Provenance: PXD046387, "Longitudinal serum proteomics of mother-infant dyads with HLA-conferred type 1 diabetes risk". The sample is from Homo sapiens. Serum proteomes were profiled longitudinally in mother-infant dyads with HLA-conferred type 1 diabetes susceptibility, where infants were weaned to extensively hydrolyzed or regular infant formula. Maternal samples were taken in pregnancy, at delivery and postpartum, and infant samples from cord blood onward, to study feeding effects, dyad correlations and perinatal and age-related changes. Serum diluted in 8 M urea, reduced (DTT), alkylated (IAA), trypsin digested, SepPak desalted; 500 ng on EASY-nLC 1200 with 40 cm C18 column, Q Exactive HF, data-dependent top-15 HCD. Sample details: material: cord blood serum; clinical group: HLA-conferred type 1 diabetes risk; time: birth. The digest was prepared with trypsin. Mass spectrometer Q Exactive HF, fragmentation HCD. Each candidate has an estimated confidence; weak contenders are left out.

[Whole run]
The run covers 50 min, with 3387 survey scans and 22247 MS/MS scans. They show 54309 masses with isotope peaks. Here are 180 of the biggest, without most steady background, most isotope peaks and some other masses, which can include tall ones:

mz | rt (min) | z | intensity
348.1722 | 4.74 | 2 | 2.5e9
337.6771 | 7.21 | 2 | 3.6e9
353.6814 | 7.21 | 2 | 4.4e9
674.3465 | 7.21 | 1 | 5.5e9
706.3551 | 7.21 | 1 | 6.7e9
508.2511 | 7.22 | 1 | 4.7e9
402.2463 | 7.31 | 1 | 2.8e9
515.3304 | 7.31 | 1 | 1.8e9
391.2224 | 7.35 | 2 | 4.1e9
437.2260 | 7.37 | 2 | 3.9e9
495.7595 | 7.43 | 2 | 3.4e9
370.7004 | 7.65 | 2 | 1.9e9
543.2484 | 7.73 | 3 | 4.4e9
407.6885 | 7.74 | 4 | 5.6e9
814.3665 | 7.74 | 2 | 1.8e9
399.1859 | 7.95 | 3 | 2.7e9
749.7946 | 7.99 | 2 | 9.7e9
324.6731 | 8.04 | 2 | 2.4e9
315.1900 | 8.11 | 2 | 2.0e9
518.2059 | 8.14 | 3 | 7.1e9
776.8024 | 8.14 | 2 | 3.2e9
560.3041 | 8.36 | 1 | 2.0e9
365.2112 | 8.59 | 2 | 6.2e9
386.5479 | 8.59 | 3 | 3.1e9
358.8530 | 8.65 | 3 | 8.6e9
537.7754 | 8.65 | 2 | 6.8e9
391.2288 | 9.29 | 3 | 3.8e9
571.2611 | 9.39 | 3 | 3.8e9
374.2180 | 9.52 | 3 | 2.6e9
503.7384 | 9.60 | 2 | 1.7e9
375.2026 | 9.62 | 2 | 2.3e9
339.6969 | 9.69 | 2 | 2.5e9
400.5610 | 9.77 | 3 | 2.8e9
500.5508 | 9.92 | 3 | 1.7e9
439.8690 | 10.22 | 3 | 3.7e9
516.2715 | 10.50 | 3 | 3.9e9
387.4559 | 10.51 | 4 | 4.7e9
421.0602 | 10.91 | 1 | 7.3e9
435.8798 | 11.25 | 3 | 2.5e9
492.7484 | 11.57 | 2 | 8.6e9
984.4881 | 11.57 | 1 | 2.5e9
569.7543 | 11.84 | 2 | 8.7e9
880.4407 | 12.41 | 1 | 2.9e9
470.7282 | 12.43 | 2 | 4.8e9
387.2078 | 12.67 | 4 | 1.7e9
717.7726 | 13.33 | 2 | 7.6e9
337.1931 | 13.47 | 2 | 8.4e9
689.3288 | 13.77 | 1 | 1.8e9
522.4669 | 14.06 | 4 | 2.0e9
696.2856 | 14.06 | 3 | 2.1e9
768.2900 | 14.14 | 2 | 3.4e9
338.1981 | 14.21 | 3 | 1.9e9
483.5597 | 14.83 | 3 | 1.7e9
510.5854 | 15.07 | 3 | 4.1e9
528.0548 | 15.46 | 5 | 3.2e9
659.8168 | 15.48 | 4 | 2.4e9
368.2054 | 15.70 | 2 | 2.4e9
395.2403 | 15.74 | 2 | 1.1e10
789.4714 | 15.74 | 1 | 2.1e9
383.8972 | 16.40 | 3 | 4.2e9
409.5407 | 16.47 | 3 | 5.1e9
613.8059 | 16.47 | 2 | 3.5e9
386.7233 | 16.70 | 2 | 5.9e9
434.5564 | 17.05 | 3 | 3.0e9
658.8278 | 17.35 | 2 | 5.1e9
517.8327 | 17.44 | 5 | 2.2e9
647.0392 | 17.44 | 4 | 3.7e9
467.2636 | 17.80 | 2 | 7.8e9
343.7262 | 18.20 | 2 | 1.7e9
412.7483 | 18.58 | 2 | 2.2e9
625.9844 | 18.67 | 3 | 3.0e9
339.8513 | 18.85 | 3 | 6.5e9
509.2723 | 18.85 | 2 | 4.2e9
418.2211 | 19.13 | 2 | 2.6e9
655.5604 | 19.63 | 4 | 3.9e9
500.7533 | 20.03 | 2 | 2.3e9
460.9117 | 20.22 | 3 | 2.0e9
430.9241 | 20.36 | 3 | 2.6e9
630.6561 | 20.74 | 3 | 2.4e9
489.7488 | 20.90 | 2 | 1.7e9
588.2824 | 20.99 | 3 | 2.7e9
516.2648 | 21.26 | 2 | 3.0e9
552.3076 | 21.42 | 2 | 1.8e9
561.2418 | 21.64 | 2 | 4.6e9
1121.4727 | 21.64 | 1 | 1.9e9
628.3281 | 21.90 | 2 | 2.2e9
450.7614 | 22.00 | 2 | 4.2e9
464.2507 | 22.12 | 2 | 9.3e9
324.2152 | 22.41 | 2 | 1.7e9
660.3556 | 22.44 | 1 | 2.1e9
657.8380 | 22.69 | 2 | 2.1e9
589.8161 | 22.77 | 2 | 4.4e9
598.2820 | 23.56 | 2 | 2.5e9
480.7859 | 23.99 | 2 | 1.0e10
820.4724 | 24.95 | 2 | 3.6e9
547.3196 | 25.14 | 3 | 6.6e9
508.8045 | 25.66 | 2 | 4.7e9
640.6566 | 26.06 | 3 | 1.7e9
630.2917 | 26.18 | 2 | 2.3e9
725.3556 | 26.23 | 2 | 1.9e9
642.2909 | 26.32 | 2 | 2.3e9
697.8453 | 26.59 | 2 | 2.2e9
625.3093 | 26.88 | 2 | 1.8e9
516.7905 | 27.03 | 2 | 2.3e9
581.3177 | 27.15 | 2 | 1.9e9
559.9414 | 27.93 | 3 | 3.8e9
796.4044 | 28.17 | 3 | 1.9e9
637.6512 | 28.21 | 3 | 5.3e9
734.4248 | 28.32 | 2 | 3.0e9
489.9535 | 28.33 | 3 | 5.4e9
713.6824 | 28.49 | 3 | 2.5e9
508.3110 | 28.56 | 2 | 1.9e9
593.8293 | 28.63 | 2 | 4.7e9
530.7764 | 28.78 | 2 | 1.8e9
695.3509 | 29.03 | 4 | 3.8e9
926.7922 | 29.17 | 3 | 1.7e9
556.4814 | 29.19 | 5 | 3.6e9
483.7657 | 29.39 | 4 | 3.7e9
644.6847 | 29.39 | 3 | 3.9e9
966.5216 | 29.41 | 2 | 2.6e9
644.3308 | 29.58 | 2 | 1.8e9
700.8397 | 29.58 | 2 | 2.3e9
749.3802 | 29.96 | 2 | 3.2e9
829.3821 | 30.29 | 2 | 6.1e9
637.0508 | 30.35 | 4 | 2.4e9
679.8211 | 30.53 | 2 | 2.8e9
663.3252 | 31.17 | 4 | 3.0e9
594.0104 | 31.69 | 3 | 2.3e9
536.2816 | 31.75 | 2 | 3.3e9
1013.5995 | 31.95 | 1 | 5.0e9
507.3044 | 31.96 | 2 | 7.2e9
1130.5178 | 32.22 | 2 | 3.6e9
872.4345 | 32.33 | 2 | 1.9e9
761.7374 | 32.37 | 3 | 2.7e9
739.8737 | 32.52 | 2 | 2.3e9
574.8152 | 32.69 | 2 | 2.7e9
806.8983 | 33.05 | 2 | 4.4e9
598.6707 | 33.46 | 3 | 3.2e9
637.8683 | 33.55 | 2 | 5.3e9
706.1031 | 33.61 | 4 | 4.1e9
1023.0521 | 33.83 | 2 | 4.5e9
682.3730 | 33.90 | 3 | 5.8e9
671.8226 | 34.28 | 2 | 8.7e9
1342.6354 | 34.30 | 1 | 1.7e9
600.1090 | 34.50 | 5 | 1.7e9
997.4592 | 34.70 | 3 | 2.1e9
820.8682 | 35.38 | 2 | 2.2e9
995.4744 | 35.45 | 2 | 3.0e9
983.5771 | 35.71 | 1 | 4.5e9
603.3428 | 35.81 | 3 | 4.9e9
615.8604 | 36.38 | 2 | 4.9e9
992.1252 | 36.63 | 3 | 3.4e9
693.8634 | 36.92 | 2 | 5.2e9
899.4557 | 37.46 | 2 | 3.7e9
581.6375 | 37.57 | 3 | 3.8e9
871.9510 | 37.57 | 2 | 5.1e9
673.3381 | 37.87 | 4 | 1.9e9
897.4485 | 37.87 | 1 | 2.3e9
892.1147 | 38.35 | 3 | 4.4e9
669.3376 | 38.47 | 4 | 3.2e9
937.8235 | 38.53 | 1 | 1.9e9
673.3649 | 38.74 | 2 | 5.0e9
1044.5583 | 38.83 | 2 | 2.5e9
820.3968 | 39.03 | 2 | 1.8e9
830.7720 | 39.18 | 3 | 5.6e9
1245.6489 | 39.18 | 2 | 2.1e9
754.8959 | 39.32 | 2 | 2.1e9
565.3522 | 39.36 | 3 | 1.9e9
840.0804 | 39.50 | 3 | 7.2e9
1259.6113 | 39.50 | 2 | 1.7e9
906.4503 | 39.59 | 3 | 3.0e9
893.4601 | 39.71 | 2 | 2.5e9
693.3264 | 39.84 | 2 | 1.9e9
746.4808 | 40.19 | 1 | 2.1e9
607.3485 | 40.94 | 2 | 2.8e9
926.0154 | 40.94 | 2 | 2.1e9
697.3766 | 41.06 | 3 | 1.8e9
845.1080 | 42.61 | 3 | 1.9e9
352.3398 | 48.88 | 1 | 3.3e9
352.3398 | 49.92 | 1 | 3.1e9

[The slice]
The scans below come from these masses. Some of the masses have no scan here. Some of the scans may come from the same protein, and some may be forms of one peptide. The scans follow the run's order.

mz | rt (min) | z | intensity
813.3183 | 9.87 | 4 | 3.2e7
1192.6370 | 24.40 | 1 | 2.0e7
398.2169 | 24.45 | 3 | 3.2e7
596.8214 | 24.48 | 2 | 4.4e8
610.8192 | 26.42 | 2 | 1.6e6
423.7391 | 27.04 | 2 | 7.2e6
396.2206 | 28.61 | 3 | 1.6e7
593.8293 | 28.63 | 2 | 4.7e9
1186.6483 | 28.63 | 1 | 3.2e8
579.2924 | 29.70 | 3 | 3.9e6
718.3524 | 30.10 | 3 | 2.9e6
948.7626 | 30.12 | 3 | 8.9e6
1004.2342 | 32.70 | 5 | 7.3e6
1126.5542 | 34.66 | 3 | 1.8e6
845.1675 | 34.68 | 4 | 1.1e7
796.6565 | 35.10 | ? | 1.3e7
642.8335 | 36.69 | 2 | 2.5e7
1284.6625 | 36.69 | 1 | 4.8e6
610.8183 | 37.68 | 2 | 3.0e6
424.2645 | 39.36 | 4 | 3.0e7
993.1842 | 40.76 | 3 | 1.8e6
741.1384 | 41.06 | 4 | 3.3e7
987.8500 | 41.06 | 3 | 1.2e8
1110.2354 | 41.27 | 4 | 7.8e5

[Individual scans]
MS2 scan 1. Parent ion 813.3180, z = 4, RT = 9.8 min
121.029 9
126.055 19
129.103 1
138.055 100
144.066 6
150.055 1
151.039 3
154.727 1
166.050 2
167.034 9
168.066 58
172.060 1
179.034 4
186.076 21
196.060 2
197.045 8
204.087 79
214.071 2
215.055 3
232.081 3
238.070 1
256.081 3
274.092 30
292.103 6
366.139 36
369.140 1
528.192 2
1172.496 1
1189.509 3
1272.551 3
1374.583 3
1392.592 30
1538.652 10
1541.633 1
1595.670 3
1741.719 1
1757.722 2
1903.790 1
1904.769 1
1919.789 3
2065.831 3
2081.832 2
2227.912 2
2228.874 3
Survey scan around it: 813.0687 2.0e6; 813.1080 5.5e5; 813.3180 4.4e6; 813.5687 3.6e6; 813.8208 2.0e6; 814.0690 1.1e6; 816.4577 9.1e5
Peak annotations: nothing assigned
Candidate: unassigned

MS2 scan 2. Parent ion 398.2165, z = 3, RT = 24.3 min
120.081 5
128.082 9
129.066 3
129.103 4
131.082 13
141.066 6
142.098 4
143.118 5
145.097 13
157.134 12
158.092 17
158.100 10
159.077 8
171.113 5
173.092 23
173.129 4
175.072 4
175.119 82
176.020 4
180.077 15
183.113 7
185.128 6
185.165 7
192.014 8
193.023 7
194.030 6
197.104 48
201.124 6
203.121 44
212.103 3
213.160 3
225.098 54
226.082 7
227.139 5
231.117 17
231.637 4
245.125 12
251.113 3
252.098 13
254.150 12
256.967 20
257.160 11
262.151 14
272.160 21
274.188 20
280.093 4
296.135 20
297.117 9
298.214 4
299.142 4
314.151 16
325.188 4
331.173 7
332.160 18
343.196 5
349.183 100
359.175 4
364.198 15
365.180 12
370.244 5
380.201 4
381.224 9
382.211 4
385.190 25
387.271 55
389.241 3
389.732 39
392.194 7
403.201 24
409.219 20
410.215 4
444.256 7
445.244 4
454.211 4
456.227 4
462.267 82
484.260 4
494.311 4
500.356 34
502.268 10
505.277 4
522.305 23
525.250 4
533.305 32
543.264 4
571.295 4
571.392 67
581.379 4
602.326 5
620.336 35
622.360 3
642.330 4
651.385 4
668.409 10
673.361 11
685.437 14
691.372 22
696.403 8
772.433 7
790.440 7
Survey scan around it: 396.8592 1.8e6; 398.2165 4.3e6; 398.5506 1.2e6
Peak annotations:
m/z 349.18: y3
m/z 175.12: y1
m/z 462.27: y4
m/z 203.12: a2
m/z 620.34: y6
m/z 533.31: y5
m/z 385.19: b4-H2O
m/z 403.20: b4
m/z 173.09: internal-TA
m/z 691.37: y7
m/z 272.16: internal-VTA
m/z 332.16: b3
m/z 231.12: b2
m/z 158.09: y1-NH3
m/z 314.15: b3-H2O
m/z 262.15: y2
m/z 131.08: internal-AS-CO
m/z 145.10: internal-TA-CO
m/z 254.15: internal-VTA-H2O
m/z 157.13: internal-AL-CO
m/z 245.13: y2-NH3
m/z 673.36: y7-H2O
m/z 502.27: b5
m/z 159.08: internal-AS
m/z 790.44: y8
m/z 772.43: y8-H2O
m/z 183.11: internal-VT-H2O
m/z 444.26: y4-H2O
m/z 331.17: y3-H2O
m/z 185.13: internal-AL
m/z 141.07: internal-AS-H2O
m/z 201.12: internal-VT
m/z 343.20: internal-TAVA
m/z 171.11: internal-AV
m/z 602.33: y6-H2O
m/z 143.12: internal-AV-CO
m/z 484.26: b5-H2O
m/z 231.64: y4²⁺
m/z 175.07: internal-SS
m/z 642.33: b7-H2O
m/z 173.13: internal-VT-CO
m/z 445.24: y4-NH3
Candidate: MVTAVASALSSR - very high
Source protein: Hemoglobin subunit gamma-1 (HBG1, P69891) (or a close relative)

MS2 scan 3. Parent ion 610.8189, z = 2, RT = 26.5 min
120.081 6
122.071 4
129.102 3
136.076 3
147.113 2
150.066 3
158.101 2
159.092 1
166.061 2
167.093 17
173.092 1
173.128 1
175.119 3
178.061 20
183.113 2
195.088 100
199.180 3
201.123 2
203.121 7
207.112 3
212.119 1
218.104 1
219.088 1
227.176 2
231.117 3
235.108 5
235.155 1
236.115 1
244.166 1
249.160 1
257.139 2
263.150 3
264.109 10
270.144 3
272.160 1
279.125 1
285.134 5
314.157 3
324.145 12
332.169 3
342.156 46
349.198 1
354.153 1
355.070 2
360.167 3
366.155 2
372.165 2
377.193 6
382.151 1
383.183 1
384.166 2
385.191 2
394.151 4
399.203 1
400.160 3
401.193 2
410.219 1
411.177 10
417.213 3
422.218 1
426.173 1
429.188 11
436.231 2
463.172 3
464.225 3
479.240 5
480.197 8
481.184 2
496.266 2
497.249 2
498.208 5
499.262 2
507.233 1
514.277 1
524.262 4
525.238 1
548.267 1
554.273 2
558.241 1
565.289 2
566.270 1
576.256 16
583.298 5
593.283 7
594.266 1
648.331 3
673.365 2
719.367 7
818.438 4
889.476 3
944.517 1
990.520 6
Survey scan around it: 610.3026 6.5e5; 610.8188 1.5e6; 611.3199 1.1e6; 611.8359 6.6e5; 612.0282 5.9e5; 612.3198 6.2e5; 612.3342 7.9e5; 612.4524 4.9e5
Peak annotations:
m/z 719.37: y7
m/z 203.12: a2
m/z 990.52: y10
m/z 818.44: y8
m/z 175.12: y1
m/z 648.33: y6
m/z 332.17: b3
m/z 314.16: b3-H2O
m/z 231.12: b2
m/z 889.48: y9
m/z 436.23: y9-H2O²⁺
m/z 385.19: b4-H2O
Candidate: MVTAVAS(fo)ALSSR - very low; MVTAVASALS(fo)SR - very low; MVTAVASALSS(fo)R - very low
The doubt is over which residue is modified.
Source protein: Hemoglobin subunit gamma-1 (HBG1, P69891) (or a close relative), if the peptide is right

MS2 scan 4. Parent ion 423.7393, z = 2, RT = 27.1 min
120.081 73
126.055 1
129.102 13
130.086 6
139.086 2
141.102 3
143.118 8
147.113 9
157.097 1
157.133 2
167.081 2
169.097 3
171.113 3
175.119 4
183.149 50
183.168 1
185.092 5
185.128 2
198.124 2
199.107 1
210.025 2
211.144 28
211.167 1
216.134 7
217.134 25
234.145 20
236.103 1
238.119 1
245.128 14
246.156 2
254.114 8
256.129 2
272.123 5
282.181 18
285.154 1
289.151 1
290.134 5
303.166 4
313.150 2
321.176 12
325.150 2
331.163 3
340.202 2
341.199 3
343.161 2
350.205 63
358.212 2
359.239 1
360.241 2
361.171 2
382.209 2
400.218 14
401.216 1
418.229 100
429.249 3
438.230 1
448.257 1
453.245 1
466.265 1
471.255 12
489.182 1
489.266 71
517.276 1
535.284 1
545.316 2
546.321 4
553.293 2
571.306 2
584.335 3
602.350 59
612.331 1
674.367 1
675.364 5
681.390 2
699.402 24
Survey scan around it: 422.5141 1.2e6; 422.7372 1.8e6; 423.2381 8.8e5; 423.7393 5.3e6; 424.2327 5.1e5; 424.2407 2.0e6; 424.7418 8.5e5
Peak annotations:
m/z 418.23: y4
m/z 120.08: immonium F
m/z 489.27: y5
m/z 350.21: y7²⁺
m/z 602.35: y6
m/z 183.15: internal-PL-CO
m/z 211.14: internal-PL
m/z 217.13: a2
m/z 699.40: y7
m/z 234.15: y2
m/z 282.18: internal-PLA
m/z 245.13: b2
m/z 400.22: y4-H2O
m/z 129.10: y1-H2O
m/z 321.18: y3
m/z 471.26: y5-H2O
m/z 147.11: y1
m/z 254.11: internal-PSS-H2O
m/z 216.13: y2-H2O
m/z 130.09: y1-NH3
m/z 185.09: internal-PS
m/z 272.12: internal-PSS
m/z 303.17: y3-H2O
m/z 341.20: y7-H2O²⁺
m/z 429.25: b4
m/z 584.34: y6-H2O
m/z 141.10: internal-AP-CO
m/z 169.10: internal-AP
m/z 256.13: internal-APS
m/z 167.08: internal-PS-H2O
m/z 157.13: internal-LA-CO
m/z 343.16: internal-APSS
m/z 185.13: internal-LA
m/z 358.21: b3
m/z 553.29: internal-PLAPSS
m/z 340.20: b3-H2O
m/z 681.39: y7-H2O
m/z 466.27: internal-PLAPS
m/z 238.12: internal-APS-H2O
m/z 157.10: internal-PS-CO
Candidate: FPLAPSSK - very high
Source protein: Immunoglobulin gamma-1 heavy chain (P0DOX5) (or a close relative)

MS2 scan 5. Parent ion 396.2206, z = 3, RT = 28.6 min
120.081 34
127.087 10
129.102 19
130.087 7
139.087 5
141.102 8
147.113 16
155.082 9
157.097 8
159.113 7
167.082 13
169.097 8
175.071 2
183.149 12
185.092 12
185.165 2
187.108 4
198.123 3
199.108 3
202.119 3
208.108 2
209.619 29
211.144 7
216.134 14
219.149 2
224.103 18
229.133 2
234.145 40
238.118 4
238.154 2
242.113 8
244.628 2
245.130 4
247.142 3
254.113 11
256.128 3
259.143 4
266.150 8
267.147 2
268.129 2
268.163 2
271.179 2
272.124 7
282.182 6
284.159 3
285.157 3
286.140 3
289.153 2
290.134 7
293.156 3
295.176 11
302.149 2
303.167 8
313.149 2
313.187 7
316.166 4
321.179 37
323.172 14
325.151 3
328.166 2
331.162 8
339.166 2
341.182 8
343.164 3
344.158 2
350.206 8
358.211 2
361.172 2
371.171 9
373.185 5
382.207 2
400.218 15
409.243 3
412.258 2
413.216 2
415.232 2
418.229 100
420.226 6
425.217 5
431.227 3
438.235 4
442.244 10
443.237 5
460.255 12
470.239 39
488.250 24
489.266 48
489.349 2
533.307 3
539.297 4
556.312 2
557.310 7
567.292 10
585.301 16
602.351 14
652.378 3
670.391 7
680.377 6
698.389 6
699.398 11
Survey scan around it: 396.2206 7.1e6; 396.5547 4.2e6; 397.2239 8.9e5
Against scan 4, this peptide measures about 340.18 Da heavier. Shared peaks include that scan's y1, y2, y3, y4, y5, y6, y7 and y7²⁺. Shifted by that mass: scan 4's b2 to 585.30 (b6 here), b3 to 698.39 (b7 here).
Peak annotations:
m/z 418.23: y4
m/z 489.27: y5
m/z 234.15: y2
m/z 470.24: b5-H2O
m/z 321.18: y3
m/z 120.08: immonium F
m/z 209.62: y4²⁺
m/z 488.25: b5
m/z 129.10: y1-H2O
m/z 224.10: b3-H2O
m/z 585.30: b6
m/z 147.11: y1
m/z 400.22: y4-H2O
m/z 323.17: b4-H2O
m/z 216.13: y2-H2O
m/z 602.35: y6
m/z 167.08: internal-PS-H2O
m/z 183.15: internal-PL-CO
m/z 460.26: a5
m/z 185.09: internal-PS
m/z 254.11: internal-PSS-H2O
m/z 699.40: y7
m/z 127.09: a2
m/z 567.29: b6-H2O
m/z 155.08: b2
m/z 266.15: internal-PSV-H2O
m/z 242.11: b3
m/z 341.18: b4
m/z 303.17: y3-H2O
m/z 141.10: internal-AP-CO
m/z 350.21: y7²⁺
m/z 157.10: internal-PS-CO
m/z 169.10: internal-AP
m/z 211.14: internal-PL
m/z 557.31: a6
m/z 130.09: y1-NH3
m/z 159.11: internal-SV-CO
m/z 313.19: a4
m/z 670.39: a7
m/z 272.12: internal-PSS
m/z 282.18: internal-PLA
m/z 698.39: b7
m/z 680.38: b7-H2O
m/z 187.11: internal-SV
m/z 245.13: internal-FP
m/z 238.12: internal-APS-H2O
m/z 284.16: internal-PSV
m/z 256.13: internal-APS
m/z 343.16: internal-APSS
m/z 431.23: internal-PSVF
m/z 247.14: internal-VF
m/z 556.31: y11-H2O²⁺
m/z 219.15: internal-VF-CO
m/z 358.21: internal-FPL
m/z 175.07: internal-SS
Candidate: GPSVFPLAPSSK - very high
Source protein: Immunoglobulin gamma-1 heavy chain (P0DOX5) (or a close relative)

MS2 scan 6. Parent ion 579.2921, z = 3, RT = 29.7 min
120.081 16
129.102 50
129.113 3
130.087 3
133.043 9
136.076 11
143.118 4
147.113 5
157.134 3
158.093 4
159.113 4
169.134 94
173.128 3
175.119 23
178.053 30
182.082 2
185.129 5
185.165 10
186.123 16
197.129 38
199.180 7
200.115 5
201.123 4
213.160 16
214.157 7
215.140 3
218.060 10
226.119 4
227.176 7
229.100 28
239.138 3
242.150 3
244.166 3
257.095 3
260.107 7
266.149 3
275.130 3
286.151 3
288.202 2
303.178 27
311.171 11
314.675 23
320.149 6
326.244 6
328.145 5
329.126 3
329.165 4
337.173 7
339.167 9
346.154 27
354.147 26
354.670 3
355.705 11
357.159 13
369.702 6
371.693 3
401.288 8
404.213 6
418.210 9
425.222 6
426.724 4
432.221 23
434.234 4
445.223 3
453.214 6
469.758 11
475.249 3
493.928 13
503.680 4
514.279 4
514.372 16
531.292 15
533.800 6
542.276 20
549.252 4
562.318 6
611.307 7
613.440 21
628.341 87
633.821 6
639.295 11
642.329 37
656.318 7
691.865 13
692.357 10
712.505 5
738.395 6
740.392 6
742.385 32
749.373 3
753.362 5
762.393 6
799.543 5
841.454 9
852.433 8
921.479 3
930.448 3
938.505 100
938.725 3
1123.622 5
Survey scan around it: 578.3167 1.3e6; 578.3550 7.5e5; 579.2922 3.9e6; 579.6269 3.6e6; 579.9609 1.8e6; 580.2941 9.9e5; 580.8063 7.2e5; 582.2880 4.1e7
Peak annotations:
m/z 938.51: y8
m/z 169.13: internal-PV-CO
m/z 628.34: y5
m/z 197.13: internal-PV
m/z 642.33: y11²⁺
m/z 742.39: y6
m/z 229.10: a2
m/z 346.15: internal-C(cam)GK
m/z 303.18: y2
m/z 354.15: b3
m/z 175.12: y1
m/z 314.68: y5²⁺
m/z 432.22: y3
m/z 542.28: internal-PVC(cam)GK
m/z 186.12: internal-GK
m/z 531.29: y4
m/z 357.16: internal-PVC(cam)
m/z 493.93: y13³⁺
m/z 691.87: y12²⁺
m/z 311.17: internal-PVN
m/z 469.76: y8²⁺
m/z 218.06: internal-C(cam)G
m/z 841.45: y7
m/z 133.04: immonium C(cam)
m/z 260.11: internal-VC(cam)
m/z 453.21: b4
m/z 740.39: y13²⁺
m/z 533.80: y9²⁺
m/z 562.32: y10²⁺
m/z 633.82: y11-NH3²⁺
m/z 425.22: a4
m/z 1123.62: y10
m/z 158.09: y1-NH3
m/z 257.10: b2
m/z 445.22: internal-VC(cam)GK
m/z 921.48: y8-NH3
m/z 266.15: y4²⁺
m/z 129.11: immonium R
m/z 286.15: y2-NH3
m/z 371.69: y6²⁺
Candidate: C(pyrocam)LPVC(cam)GKPVNPVEQR - moderate
Source protein: Complement C1r subcomponent (C1R, P00736), if the peptide is right

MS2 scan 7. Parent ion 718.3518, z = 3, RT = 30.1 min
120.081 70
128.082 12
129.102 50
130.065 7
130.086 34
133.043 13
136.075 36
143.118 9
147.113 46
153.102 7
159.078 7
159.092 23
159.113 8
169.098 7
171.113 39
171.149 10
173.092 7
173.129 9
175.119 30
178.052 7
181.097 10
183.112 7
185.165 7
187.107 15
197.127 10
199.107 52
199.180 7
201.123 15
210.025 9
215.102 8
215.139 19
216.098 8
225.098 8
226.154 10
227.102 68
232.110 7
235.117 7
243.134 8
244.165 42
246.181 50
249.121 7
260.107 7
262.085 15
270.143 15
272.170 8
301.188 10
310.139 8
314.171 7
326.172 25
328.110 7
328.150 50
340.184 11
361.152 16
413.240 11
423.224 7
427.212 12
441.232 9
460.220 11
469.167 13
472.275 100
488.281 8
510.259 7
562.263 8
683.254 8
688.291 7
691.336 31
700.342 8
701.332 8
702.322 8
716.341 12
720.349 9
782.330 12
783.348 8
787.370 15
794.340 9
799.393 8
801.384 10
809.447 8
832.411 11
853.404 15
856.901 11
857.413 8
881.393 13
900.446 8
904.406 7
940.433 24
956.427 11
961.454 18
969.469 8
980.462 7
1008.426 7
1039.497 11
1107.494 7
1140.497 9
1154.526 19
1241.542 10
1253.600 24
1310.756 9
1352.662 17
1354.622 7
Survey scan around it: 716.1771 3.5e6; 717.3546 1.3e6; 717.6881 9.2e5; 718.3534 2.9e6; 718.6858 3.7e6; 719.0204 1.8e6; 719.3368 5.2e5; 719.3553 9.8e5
Peak annotations: nothing assigned
Candidate: no reliable match

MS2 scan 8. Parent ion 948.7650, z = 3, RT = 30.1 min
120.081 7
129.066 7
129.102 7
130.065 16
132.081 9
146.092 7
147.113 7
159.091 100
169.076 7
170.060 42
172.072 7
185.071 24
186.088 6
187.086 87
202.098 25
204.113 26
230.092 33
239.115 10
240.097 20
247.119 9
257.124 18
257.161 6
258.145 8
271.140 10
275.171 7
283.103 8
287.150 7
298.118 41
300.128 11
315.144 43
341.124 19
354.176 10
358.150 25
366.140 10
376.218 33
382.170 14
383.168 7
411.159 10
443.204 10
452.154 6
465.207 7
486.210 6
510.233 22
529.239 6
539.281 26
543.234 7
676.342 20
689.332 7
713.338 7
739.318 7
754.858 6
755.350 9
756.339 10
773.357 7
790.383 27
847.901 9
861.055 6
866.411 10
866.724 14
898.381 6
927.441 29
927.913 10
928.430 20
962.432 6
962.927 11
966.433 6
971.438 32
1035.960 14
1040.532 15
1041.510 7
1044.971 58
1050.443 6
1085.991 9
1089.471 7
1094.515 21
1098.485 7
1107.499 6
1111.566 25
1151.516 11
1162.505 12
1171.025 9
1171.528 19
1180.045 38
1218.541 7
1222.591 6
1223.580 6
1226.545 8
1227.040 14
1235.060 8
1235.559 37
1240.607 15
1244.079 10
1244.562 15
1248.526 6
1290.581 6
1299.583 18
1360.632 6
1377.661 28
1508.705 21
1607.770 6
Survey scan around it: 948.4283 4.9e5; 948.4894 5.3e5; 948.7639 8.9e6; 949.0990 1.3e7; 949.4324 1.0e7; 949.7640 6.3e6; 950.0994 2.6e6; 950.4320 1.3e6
Peak annotations:
m/z 159.09: immonium W
m/z 1044.97: y17²⁺
m/z 1180.05: y20²⁺
m/z 1235.56: y21-NH3²⁺
m/z 230.09: b1
m/z 376.22: y3
m/z 971.44: y16²⁺
m/z 927.44: y7
m/z 1377.66: y11
m/z 790.38: y6
m/z 539.28: y4
m/z 202.10: a1
m/z 358.15: b2
m/z 1111.57: y9
m/z 1094.52: y18²⁺
m/z 1508.71: y12
m/z 676.34: y5
m/z 341.12: b2-NH3
m/z 1171.53: y20-NH3²⁺
m/z 257.12: internal-QQ
m/z 1299.58: y22-NH3²⁺
m/z 1240.61: y10
m/z 1040.53: y8
m/z 1035.96: y17-H2O²⁺
m/z 300.13: internal-QGN
m/z 1151.52: y19²⁺
m/z 962.93: y16-NH3²⁺
m/z 927.91: y15²⁺
m/z 1244.08: y21²⁺
m/z 271.14: internal-GNV
m/z 756.34: b6
m/z 847.90: y14²⁺
m/z 1085.99: y18-NH3²⁺
m/z 1171.03: y20-H2O²⁺
m/z 1235.06: y21-H2O²⁺
m/z 258.15: y2-NH3
m/z 129.10: y1-H2O
m/z 739.32: b6-NH3
m/z 689.33: y11²⁺
m/z 773.36: y6-NH3
m/z 120.08: immonium F
m/z 172.07: internal-GN
m/z 543.23: b4
m/z 147.11: y1
m/z 275.17: y2
m/z 962.43: y16-H2O²⁺
m/z 186.09: internal-QG
m/z 1360.63: y11-NH3
m/z 257.16: y2-H2O
m/z 1223.58: y10-NH3
m/z 1607.77: y13
m/z 486.21: b3
m/z 754.86: y12²⁺
m/z 1222.59: y10-H2O
Candidate: (carb)-WQQGNVFSC(cam)SVMHEALHNHYTQK - low
Source protein: Immunoglobulin gamma-1 heavy chain (P0DOX5) (or a close relative), if the peptide is right

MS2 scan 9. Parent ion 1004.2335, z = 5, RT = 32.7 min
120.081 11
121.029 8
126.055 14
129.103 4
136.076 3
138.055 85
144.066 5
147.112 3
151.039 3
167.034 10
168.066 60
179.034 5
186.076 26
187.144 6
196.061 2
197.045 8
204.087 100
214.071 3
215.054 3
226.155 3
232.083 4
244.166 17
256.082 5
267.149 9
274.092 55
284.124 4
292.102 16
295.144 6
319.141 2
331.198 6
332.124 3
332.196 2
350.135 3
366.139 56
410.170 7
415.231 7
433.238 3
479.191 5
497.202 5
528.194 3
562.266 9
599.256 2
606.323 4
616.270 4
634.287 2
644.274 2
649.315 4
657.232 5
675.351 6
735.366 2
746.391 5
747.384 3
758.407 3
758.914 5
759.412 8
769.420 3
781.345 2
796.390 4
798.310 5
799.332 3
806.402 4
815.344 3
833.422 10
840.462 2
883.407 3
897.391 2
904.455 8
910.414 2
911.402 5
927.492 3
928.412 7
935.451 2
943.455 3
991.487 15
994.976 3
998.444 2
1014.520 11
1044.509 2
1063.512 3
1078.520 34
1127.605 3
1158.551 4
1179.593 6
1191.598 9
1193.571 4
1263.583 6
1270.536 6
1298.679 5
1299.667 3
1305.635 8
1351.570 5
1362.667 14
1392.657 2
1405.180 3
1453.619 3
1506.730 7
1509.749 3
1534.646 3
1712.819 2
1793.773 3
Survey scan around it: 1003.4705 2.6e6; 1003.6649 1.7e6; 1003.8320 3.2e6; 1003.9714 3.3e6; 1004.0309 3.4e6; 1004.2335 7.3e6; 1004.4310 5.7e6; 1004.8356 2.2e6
Peak annotations:
m/z 204.09: ox HexNAc
m/z 138.06: ox HexNAc fragment
m/z 168.07: ox HexNAc-2H2O
m/z 366.14: ox HexHexNAc
m/z 274.09: ox NeuAc-H2O
m/z 186.08: ox HexNAc-H2O
m/z 244.17: y2
m/z 292.10: ox NeuAc
m/z 1362.67: y12
m/z 120.08: immonium F
m/z 1506.73: Y1²⁺
m/z 331.20: y3
m/z 1263.58: y11
m/z 144.07: ox HexNAc fragment
m/z 657.23: ox HexHexNAcNeuAc
m/z 606.32: y5
m/z 129.10: y1-H2O
m/z 806.40: y7
m/z 226.16: y2-H2O
m/z 147.11: y1
m/z 1405.18: Y0²⁺
m/z 1063.51: y9
m/z 528.19: ox Hex2HexNAc
m/z 735.37: y6
m/z 935.45: y8
Candidate: LPTQNITFQTESSVAEQEAEFQSPK, glycosylated (about 2206 Da of glycan, composition uncertain), taking the precursor as the M+2 isotope peak - high
Source protein: Inter-alpha-trypsin inhibitor heavy chain H4 (ITIH4, Q14624)

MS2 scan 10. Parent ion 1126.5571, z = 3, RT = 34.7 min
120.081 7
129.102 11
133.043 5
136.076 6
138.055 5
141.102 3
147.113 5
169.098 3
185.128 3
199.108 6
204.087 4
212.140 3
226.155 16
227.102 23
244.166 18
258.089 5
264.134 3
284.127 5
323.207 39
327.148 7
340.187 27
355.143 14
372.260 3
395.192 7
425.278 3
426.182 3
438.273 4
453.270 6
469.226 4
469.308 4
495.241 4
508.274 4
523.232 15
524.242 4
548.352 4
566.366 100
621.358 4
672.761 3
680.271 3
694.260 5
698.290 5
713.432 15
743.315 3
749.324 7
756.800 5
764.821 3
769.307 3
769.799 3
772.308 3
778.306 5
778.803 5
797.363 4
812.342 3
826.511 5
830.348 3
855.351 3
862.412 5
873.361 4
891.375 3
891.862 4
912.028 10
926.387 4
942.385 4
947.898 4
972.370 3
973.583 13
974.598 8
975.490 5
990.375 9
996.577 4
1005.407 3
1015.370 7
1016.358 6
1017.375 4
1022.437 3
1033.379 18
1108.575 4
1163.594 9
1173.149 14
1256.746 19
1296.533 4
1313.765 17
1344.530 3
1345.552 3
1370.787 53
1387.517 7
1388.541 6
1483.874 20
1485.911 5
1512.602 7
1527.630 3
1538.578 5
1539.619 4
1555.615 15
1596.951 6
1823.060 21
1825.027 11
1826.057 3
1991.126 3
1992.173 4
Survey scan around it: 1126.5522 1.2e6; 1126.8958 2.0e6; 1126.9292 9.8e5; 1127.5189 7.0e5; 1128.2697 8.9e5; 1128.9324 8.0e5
Peak annotations:
m/z 566.37: y5
m/z 1370.79: y13
m/z 323.21: internal-PPK
m/z 340.19: internal-PEL
m/z 227.10: internal-PE
m/z 1823.06: y17
m/z 1483.87: y14
m/z 1256.75: y11
m/z 244.17: y2
m/z 1033.38: b8
m/z 1313.77: y12
m/z 226.16: y2-H2O
m/z 713.43: y6
m/z 523.23: internal-PPC(cam)PA
m/z 1555.62: b13
m/z 355.14: internal-C(cam)PP
m/z 1173.15: y22²⁺
m/z 973.58: y8
m/z 129.10: y1-H2O
m/z 912.03: y17²⁺
m/z 1387.52: b11
m/z 395.19: internal-PAPE
m/z 1015.37: b8-H2O
m/z 120.08: immonium F
m/z 1016.36: b8-NH3
m/z 1596.95: y15
m/z 199.11: internal-PE-CO
m/z 453.27: internal-PELL
m/z 258.09: internal-C(cam)P
m/z 778.80: b13²⁺ iso1
m/z 1538.58: b13-NH3
m/z 826.51: y7
m/z 147.11: y1
m/z 778.31: b13²⁺
m/z 133.04: immonium C(cam)
m/z 694.26: b11²⁺
m/z 469.31: y4
m/z 508.27: internal-PAPEL
m/z 873.36: b7
m/z 947.90: b16²⁺
m/z 621.36: internal-PAPELL
m/z 169.10: internal-PA
m/z 855.35: b7-H2O
m/z 769.80: b13-NH3²⁺
m/z 772.31: b6
m/z 372.26: y3
m/z 1991.13: y19
m/z 426.18: internal-PC(cam)PA
m/z 141.10: internal-PA-CO
m/z 769.31: b13-H2O²⁺
Candidate: (carb)-SC(cam)DKTHTC(cam)PPC(cam)PAPELLGGPSVFLFPPKPK - high; SC(cam)DK(carb)THTC(cam)PPC(cam)PAPELLGGPSVFLFPPKPK - very low
The doubt is over which residue is modified.
Source protein: Immunoglobulin gamma-1 heavy chain (P0DOX5) (or a close relative)

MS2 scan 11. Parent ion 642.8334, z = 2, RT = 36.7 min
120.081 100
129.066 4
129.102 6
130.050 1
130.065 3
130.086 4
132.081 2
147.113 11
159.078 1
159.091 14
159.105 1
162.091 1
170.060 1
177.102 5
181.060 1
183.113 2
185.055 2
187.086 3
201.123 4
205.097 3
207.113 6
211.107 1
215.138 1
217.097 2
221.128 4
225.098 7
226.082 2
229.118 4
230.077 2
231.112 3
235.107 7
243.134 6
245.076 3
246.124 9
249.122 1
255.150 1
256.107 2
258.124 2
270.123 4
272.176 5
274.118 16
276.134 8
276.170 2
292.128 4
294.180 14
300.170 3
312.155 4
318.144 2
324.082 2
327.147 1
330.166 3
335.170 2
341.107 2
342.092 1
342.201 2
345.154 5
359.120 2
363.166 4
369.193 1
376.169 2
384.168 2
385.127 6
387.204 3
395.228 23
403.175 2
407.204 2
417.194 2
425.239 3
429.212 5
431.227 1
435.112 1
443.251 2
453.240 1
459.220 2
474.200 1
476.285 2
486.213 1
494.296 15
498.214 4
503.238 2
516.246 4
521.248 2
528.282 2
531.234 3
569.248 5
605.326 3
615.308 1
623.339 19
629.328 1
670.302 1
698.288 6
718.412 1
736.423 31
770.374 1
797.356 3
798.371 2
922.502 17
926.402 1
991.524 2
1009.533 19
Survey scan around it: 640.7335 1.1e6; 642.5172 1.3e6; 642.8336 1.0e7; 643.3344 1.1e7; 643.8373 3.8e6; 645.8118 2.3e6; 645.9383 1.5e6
Peak annotations:
m/z 120.08: immonium F
m/z 736.42: y6
m/z 395.23: y3
m/z 623.34: y5
m/z 1009.53: y8
m/z 922.50: y7
m/z 274.12: internal-SW
m/z 494.30: y4
m/z 294.18: y2
m/z 159.09: immonium W
m/z 147.11: y1
m/z 246.12: internal-SW-CO
m/z 276.13: b3
m/z 235.11: internal-FS
m/z 207.11: internal-FS-CO
m/z 243.13: internal-IE
m/z 129.10: y1-H2O
m/z 177.10: internal-GF-CO
m/z 345.15: b4-H2O
m/z 272.18: internal-WI-CO
m/z 429.21: internal-WIE
m/z 516.25: internal-SWIE
m/z 201.12: internal-VT
m/z 130.09: y1-NH3
m/z 363.17: b4
m/z 292.13: internal-GFS
m/z 312.16: internal-EVT-H2O
m/z 221.13: internal-TF-CO
m/z 129.07: b2
m/z 229.12: internal-EV
m/z 231.11: internal-TF-H2O
m/z 387.20: internal-SWI
m/z 605.33: y5-H2O
m/z 205.10: internal-GF
m/z 531.23: b5-H2O
m/z 330.17: internal-EVT
m/z 300.17: internal-WI
m/z 528.28: internal-WIEV
m/z 443.25: internal-IEVT
m/z 276.17: y2-H2O
m/z 342.20: internal-IEV
m/z 256.11: internal-SW-H2O
m/z 991.52: y8-H2O
m/z 217.10: internal-FS-H2O
m/z 183.11: internal-VT-H2O
m/z 258.12: b3-H2O
m/z 476.29: y4-H2O
m/z 335.17: a4
m/z 369.19: internal-SWI-H2O
m/z 211.11: internal-EV-H2O
m/z 249.12: internal-TF
m/z 718.41: y6-H2O
m/z 453.24: y7-NH3²⁺
m/z 215.14: internal-IE-CO
Candidate: AGFSWIEVTFK - very high
Source protein: Inter-alpha-trypsin inhibitor heavy chain H4 (ITIH4, Q14624)

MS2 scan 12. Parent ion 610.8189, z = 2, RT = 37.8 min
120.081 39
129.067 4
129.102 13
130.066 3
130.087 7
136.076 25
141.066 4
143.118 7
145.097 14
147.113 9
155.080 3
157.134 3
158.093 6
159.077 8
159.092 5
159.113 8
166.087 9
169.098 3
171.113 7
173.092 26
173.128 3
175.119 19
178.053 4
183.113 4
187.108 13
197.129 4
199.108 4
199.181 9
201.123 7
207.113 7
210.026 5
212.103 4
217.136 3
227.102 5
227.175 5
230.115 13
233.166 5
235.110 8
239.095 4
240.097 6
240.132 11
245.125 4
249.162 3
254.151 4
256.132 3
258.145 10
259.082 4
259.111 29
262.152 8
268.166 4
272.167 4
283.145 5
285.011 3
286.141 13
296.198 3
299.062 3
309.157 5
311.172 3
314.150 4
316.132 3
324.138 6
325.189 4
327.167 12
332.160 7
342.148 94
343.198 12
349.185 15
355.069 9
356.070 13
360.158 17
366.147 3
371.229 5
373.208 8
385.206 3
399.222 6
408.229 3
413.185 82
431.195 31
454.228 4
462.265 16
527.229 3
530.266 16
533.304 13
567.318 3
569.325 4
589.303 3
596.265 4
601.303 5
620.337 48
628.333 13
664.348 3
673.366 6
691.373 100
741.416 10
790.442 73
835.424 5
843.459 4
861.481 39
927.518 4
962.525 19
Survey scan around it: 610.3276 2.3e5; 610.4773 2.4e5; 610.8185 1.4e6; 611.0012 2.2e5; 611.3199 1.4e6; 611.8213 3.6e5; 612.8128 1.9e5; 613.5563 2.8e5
Against scan 2, the neutral mass is about 28.00 Da heavier. Shared peaks include that scan's y1, y2, y3, y4, y5, y6, y7 and y8. Moved by the same mass: scan 2's b2 to 259.11, b3 to 360.16, b4 to 431.20, b5 to 530.27.
Peak annotations:
m/z 691.37: y7
m/z 342.15: b3-H2O
m/z 413.19: b4-H2O
m/z 790.44: y8
m/z 620.34: y6
m/z 861.48: y9
m/z 431.20: b4
m/z 259.11: b2
m/z 173.09: internal-TA
m/z 962.53: y10
m/z 175.12: y1
m/z 360.16: b3
m/z 462.27: y4
m/z 530.27: b5
m/z 349.19: y3
m/z 145.10: internal-TA-CO
m/z 533.30: y5
m/z 230.12: internal-ASA
m/z 343.20: internal-TAVA
m/z 240.13: internal-VAS-H2O
m/z 258.15: internal-VAS
m/z 262.15: y2
m/z 159.08: internal-AS
m/z 143.12: internal-AV-CO
m/z 332.16: a3
m/z 201.12: internal-VT
m/z 171.11: internal-AV
m/z 673.37: y7-H2O
m/z 158.09: y1-NH3
m/z 601.30: b6
m/z 371.23: internal-VTAV
m/z 245.13: y2-NH3
m/z 183.11: internal-VT-H2O
m/z 212.10: internal-ASA-H2O
m/z 141.07: internal-AS-H2O
m/z 843.46: y9-H2O
m/z 155.08: internal-TA-H2O
m/z 173.13: internal-VT-CO
Candidate: (fo)-MVTAVASALSSR - high
Source protein: Hemoglobin subunit gamma-1 (HBG1, P69891) (or a close relative)

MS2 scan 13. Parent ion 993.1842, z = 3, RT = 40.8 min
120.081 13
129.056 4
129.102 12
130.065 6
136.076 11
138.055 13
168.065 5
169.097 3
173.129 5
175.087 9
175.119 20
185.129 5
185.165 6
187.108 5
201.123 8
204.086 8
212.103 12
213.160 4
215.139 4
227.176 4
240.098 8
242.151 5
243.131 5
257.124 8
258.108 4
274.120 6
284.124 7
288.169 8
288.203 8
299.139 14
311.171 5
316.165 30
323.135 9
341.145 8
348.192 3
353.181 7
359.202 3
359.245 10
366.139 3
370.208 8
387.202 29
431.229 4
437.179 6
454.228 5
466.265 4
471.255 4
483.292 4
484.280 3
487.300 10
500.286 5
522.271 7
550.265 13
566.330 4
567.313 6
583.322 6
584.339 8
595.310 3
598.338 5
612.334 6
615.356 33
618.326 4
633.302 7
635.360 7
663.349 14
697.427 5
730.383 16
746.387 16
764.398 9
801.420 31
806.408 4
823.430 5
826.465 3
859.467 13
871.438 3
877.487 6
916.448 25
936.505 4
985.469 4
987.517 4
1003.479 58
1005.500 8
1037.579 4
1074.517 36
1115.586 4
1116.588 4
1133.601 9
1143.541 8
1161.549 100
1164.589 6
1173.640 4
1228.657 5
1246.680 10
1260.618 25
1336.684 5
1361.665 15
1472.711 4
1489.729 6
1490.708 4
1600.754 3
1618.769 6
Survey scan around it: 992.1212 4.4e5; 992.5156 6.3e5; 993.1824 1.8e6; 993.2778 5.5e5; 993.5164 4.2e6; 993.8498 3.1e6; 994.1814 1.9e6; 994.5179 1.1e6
Peak annotations:
m/z 1161.55: y11
m/z 1003.48: y9
m/z 1074.52: y10
m/z 615.36: y5
m/z 801.42: y7
m/z 316.17: b2
m/z 387.20: b3
m/z 1260.62: y12
m/z 916.45: y8
m/z 175.12: y1
m/z 730.38: y6
m/z 746.39: b6-H2O
m/z 1361.67: y13
m/z 663.35: b5
m/z 550.27: b4
m/z 859.47: b7-H2O
m/z 136.08: immonium Y
m/z 487.30: y4
m/z 1246.68: b10
m/z 1133.60: b9
m/z 764.40: b6
m/z 257.12: internal-QQ
m/z 1143.54: y11-H2O
m/z 240.10: internal-EQ-H2O
m/z 288.17: a2
m/z 288.20: y2
m/z 201.12: internal-TV
m/z 370.21: internal-IQQ
m/z 522.27: a4
m/z 877.49: b7
m/z 1618.77: y15
m/z 274.12: internal-W(ox)A
m/z 437.18: internal-W(ox)AY
m/z 1489.73: y14
m/z 185.13: internal-AL
m/z 187.11: internal-VS
m/z 242.15: internal-IQ
m/z 173.13: internal-TV-CO
m/z 985.47: y9-H2O
m/z 483.29: internal-IQQL
m/z 227.18: internal-LL
m/z 215.14: internal-LT
m/z 1116.59: b9-H2O iso1
m/z 471.26: internal-TIQQ
m/z 1115.59: b9-H2O
m/z 258.11: internal-EQ
m/z 1600.75: y15-H2O
m/z 348.19: internal-AYL
m/z 169.10: internal-VS-H2O
m/z 484.28: internal-QLLE
Candidate: LW(ox)AYLTIQQLLEQTVSASDADQQALR - moderate
Source protein: Inter-alpha-trypsin inhibitor heavy chain H4 (ITIH4, Q14624), if the peptide is right

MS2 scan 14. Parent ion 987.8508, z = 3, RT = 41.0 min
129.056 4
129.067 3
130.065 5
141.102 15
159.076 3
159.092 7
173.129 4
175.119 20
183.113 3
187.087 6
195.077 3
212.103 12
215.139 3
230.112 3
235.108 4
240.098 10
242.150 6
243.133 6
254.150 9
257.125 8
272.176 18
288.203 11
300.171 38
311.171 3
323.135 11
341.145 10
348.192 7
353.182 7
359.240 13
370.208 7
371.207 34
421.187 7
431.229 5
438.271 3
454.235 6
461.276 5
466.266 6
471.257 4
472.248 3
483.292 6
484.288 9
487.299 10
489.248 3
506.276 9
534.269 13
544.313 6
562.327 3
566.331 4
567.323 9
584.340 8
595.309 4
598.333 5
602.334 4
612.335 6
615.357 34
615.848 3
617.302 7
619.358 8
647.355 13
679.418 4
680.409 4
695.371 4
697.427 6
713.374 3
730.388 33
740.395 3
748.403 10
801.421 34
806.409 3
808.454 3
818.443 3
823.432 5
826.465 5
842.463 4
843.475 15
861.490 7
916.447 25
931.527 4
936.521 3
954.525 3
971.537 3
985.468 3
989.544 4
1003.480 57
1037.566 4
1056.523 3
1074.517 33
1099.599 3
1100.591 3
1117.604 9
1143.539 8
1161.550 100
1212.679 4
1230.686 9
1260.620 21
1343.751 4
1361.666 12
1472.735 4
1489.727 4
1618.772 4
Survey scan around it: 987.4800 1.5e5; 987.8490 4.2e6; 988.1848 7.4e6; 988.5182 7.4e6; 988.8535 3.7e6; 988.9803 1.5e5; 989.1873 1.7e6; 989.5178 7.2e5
Peak annotations:
m/z 1161.55: y11
m/z 1003.48: y9
m/z 300.17: b2
m/z 801.42: y7
m/z 371.21: b3
m/z 615.36: y5
m/z 1074.52: y10
m/z 730.39: y6
m/z 916.45: y8
m/z 1260.62: y12
m/z 175.12: y1
m/z 272.18: a2
m/z 843.48: b7-H2O
m/z 534.27: b4
m/z 647.36: b5
m/z 359.24: y3
m/z 1361.67: y13
m/z 212.10: internal-QT-H2O
m/z 288.20: y2
m/z 487.30: y4
m/z 748.40: b6
m/z 1117.60: b9
m/z 1230.69: b10
m/z 506.28: a4
m/z 257.13: internal-QQ
m/z 1143.54: y11-H2O
m/z 619.36: a5
m/z 370.21: internal-IQQ
m/z 348.19: internal-AYL
m/z 159.09: immonium W
m/z 861.49: b7
m/z 421.19: internal-WAY
m/z 242.15: internal-IQ
m/z 243.13: internal-LE
m/z 483.29: internal-IQQL
m/z 598.33: y5-NH3
m/z 1489.73: y14
m/z 1212.68: b10-H2O
m/z 235.11: internal-AY
m/z 989.54: b8
m/z 471.26: internal-TIQQ
m/z 1618.77: y15
m/z 215.14: internal-LT
m/z 230.11: internal-QT
m/z 1099.60: b9-H2O
m/z 159.08: internal-SA
m/z 985.47: y9-H2O
m/z 971.54: b8-H2O
Candidate: LWAYLTIQQLLEQTVSASDADQQALR - very high
Source protein: Inter-alpha-trypsin inhibitor heavy chain H4 (ITIH4, Q14624)

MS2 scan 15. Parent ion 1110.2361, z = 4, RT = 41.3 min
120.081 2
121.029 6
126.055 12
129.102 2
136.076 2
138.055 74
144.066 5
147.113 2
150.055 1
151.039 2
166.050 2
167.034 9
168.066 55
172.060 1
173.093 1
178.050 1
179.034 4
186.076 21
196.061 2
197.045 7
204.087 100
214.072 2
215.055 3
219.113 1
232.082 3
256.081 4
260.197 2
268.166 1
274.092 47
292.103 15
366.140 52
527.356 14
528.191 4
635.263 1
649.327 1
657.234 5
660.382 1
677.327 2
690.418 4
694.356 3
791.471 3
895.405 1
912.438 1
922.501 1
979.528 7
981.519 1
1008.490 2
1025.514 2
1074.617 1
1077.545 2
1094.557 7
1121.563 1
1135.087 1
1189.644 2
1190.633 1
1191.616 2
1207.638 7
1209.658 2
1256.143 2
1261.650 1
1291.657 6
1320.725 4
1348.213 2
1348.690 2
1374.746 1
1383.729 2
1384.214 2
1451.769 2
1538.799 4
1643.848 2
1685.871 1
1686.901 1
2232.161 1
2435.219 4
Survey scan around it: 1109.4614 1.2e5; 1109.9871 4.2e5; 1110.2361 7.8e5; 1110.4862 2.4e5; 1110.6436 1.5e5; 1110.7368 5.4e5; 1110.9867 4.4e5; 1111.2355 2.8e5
Peak annotations:
m/z 204.09: ox HexNAc
m/z 138.06: ox HexNAc fragment
m/z 168.07: ox HexNAc-2H2O
m/z 366.14: ox HexHexNAc
m/z 274.09: ox NeuAc-H2O
m/z 186.08: ox HexNAc-H2O
m/z 292.10: ox NeuAc
m/z 527.36: y5
m/z 1207.64: y11
m/z 1094.56: y10
m/z 979.53: y9
m/z 144.07: ox HexNAc fragment
m/z 657.23: ox HexHexNAcNeuAc
m/z 1538.80: y14
m/z 528.19: ox Hex2HexNAc
m/z 1320.73: y12
m/z 2435.22: Y1
m/z 690.42: y6
m/z 791.47: y7
m/z 694.36: b6
m/z 120.08: immonium F
m/z 677.33: b6-NH3
m/z 260.20: y2
m/z 1451.77: y13
m/z 1008.49: b9-NH3
m/z 129.10: y1-H2O
m/z 1025.51: b9
m/z 147.11: y1
m/z 136.08: immonium Y
m/z 895.41: b8-NH3
m/z 219.11: b2
m/z 2232.16: Y0
m/z 268.17: internal-PGI
m/z 1685.87: y15
m/z 922.50: y8
m/z 1121.56: b10-NH3
Candidate: AFITN(HexNAc4Hex5NeuAc2)FSMIIDGMTYPGIIK isolated at M+1 - high
Source protein: Inter-alpha-trypsin inhibitor heavy chain H4 (ITIH4, Q14624)

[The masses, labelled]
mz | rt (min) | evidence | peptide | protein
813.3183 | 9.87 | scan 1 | no label | -
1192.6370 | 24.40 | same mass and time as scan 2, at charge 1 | MVTAVASALSSR | HBG1 (or a close relative)
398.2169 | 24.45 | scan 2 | MVTAVASALSSR | HBG1 (or a close relative)
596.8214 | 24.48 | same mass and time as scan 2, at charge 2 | MVTAVASALSSR | HBG1 (or a close relative)
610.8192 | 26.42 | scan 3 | MVTAVAS(fo)ALSSR (only a guess) | HBG1 (or a close relative), if the peptide is right
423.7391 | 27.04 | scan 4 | FPLAPSSK | Immunoglobulin gamma-1 heavy chain (P0DOX5) (or a close relative)
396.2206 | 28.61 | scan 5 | GPSVFPLAPSSK | Immunoglobulin gamma-1 heavy chain (P0DOX5) (or a close relative)
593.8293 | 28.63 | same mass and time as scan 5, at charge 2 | GPSVFPLAPSSK | Immunoglobulin gamma-1 heavy chain (P0DOX5) (or a close relative)
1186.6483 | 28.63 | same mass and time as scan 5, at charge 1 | GPSVFPLAPSSK | Immunoglobulin gamma-1 heavy chain (P0DOX5) (or a close relative)
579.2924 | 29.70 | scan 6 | C(pyrocam)LPVC(cam)GKPVNPVEQR (uncertain) | C1R, if the peptide is right
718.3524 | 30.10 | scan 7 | no label | -
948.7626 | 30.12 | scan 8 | (carb)-WQQGNVFSC(cam)SVMHEALHNHYTQK (uncertain) | Immunoglobulin gamma-1 heavy chain (P0DOX5) (or a close relative), if the peptide is right
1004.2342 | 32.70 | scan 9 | LPTQNITFQTESSVAEQEAEFQSPK plus an N-glycan near 2206 Da; its composition is open, taking the precursor as the M+2 isotope peak | ITIH4
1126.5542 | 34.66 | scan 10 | (carb)-SC(cam)DKTHTC(cam)PPC(cam)PAPELLGGPSVFLFPPKPK (site uncertain) | Immunoglobulin gamma-1 heavy chain (P0DOX5) (or a close relative)
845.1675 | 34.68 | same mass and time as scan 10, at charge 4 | (carb)-SC(cam)DKTHTC(cam)PPC(cam)PAPELLGGPSVFLFPPKPK (site uncertain) | Immunoglobulin gamma-1 heavy chain (P0DOX5) (or a close relative)
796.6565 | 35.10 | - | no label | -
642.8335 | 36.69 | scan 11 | AGFSWIEVTFK | ITIH4
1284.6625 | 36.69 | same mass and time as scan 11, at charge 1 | AGFSWIEVTFK | ITIH4
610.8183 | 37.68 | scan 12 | (fo)-MVTAVASALSSR | HBG1 (or a close relative)
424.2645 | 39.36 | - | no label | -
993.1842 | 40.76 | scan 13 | LW(ox)AYLTIQQLLEQTVSASDADQQALR (uncertain) | ITIH4, if the peptide is right
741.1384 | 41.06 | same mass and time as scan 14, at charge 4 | LWAYLTIQQLLEQTVSASDADQQALR | ITIH4
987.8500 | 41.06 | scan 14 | LWAYLTIQQLLEQTVSASDADQQALR | ITIH4
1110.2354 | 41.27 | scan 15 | AFITN(HexNAc4Hex5NeuAc2)FSMIIDGMTYPGIIK isolated at M+1 | ITIH4

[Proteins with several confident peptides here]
- Scans 4, 5 and 10: 3 peptides of Immunoglobulin gamma-1 heavy chain (P0DOX5). These scans cover residues 124-135 and 221-250 of its 449 residues. Each could also come from a close relative. Scan 8 may belong here too.
- Scans 9, 11, 14 and 15: 4 peptides of Inter-alpha-trypsin inhibitor heavy chain H4 (ITIH4, Q14624). These scans cover residues 77-96, 513-537, 547-572 and 778-788 of its 930 residues. Scan 13 may belong here too.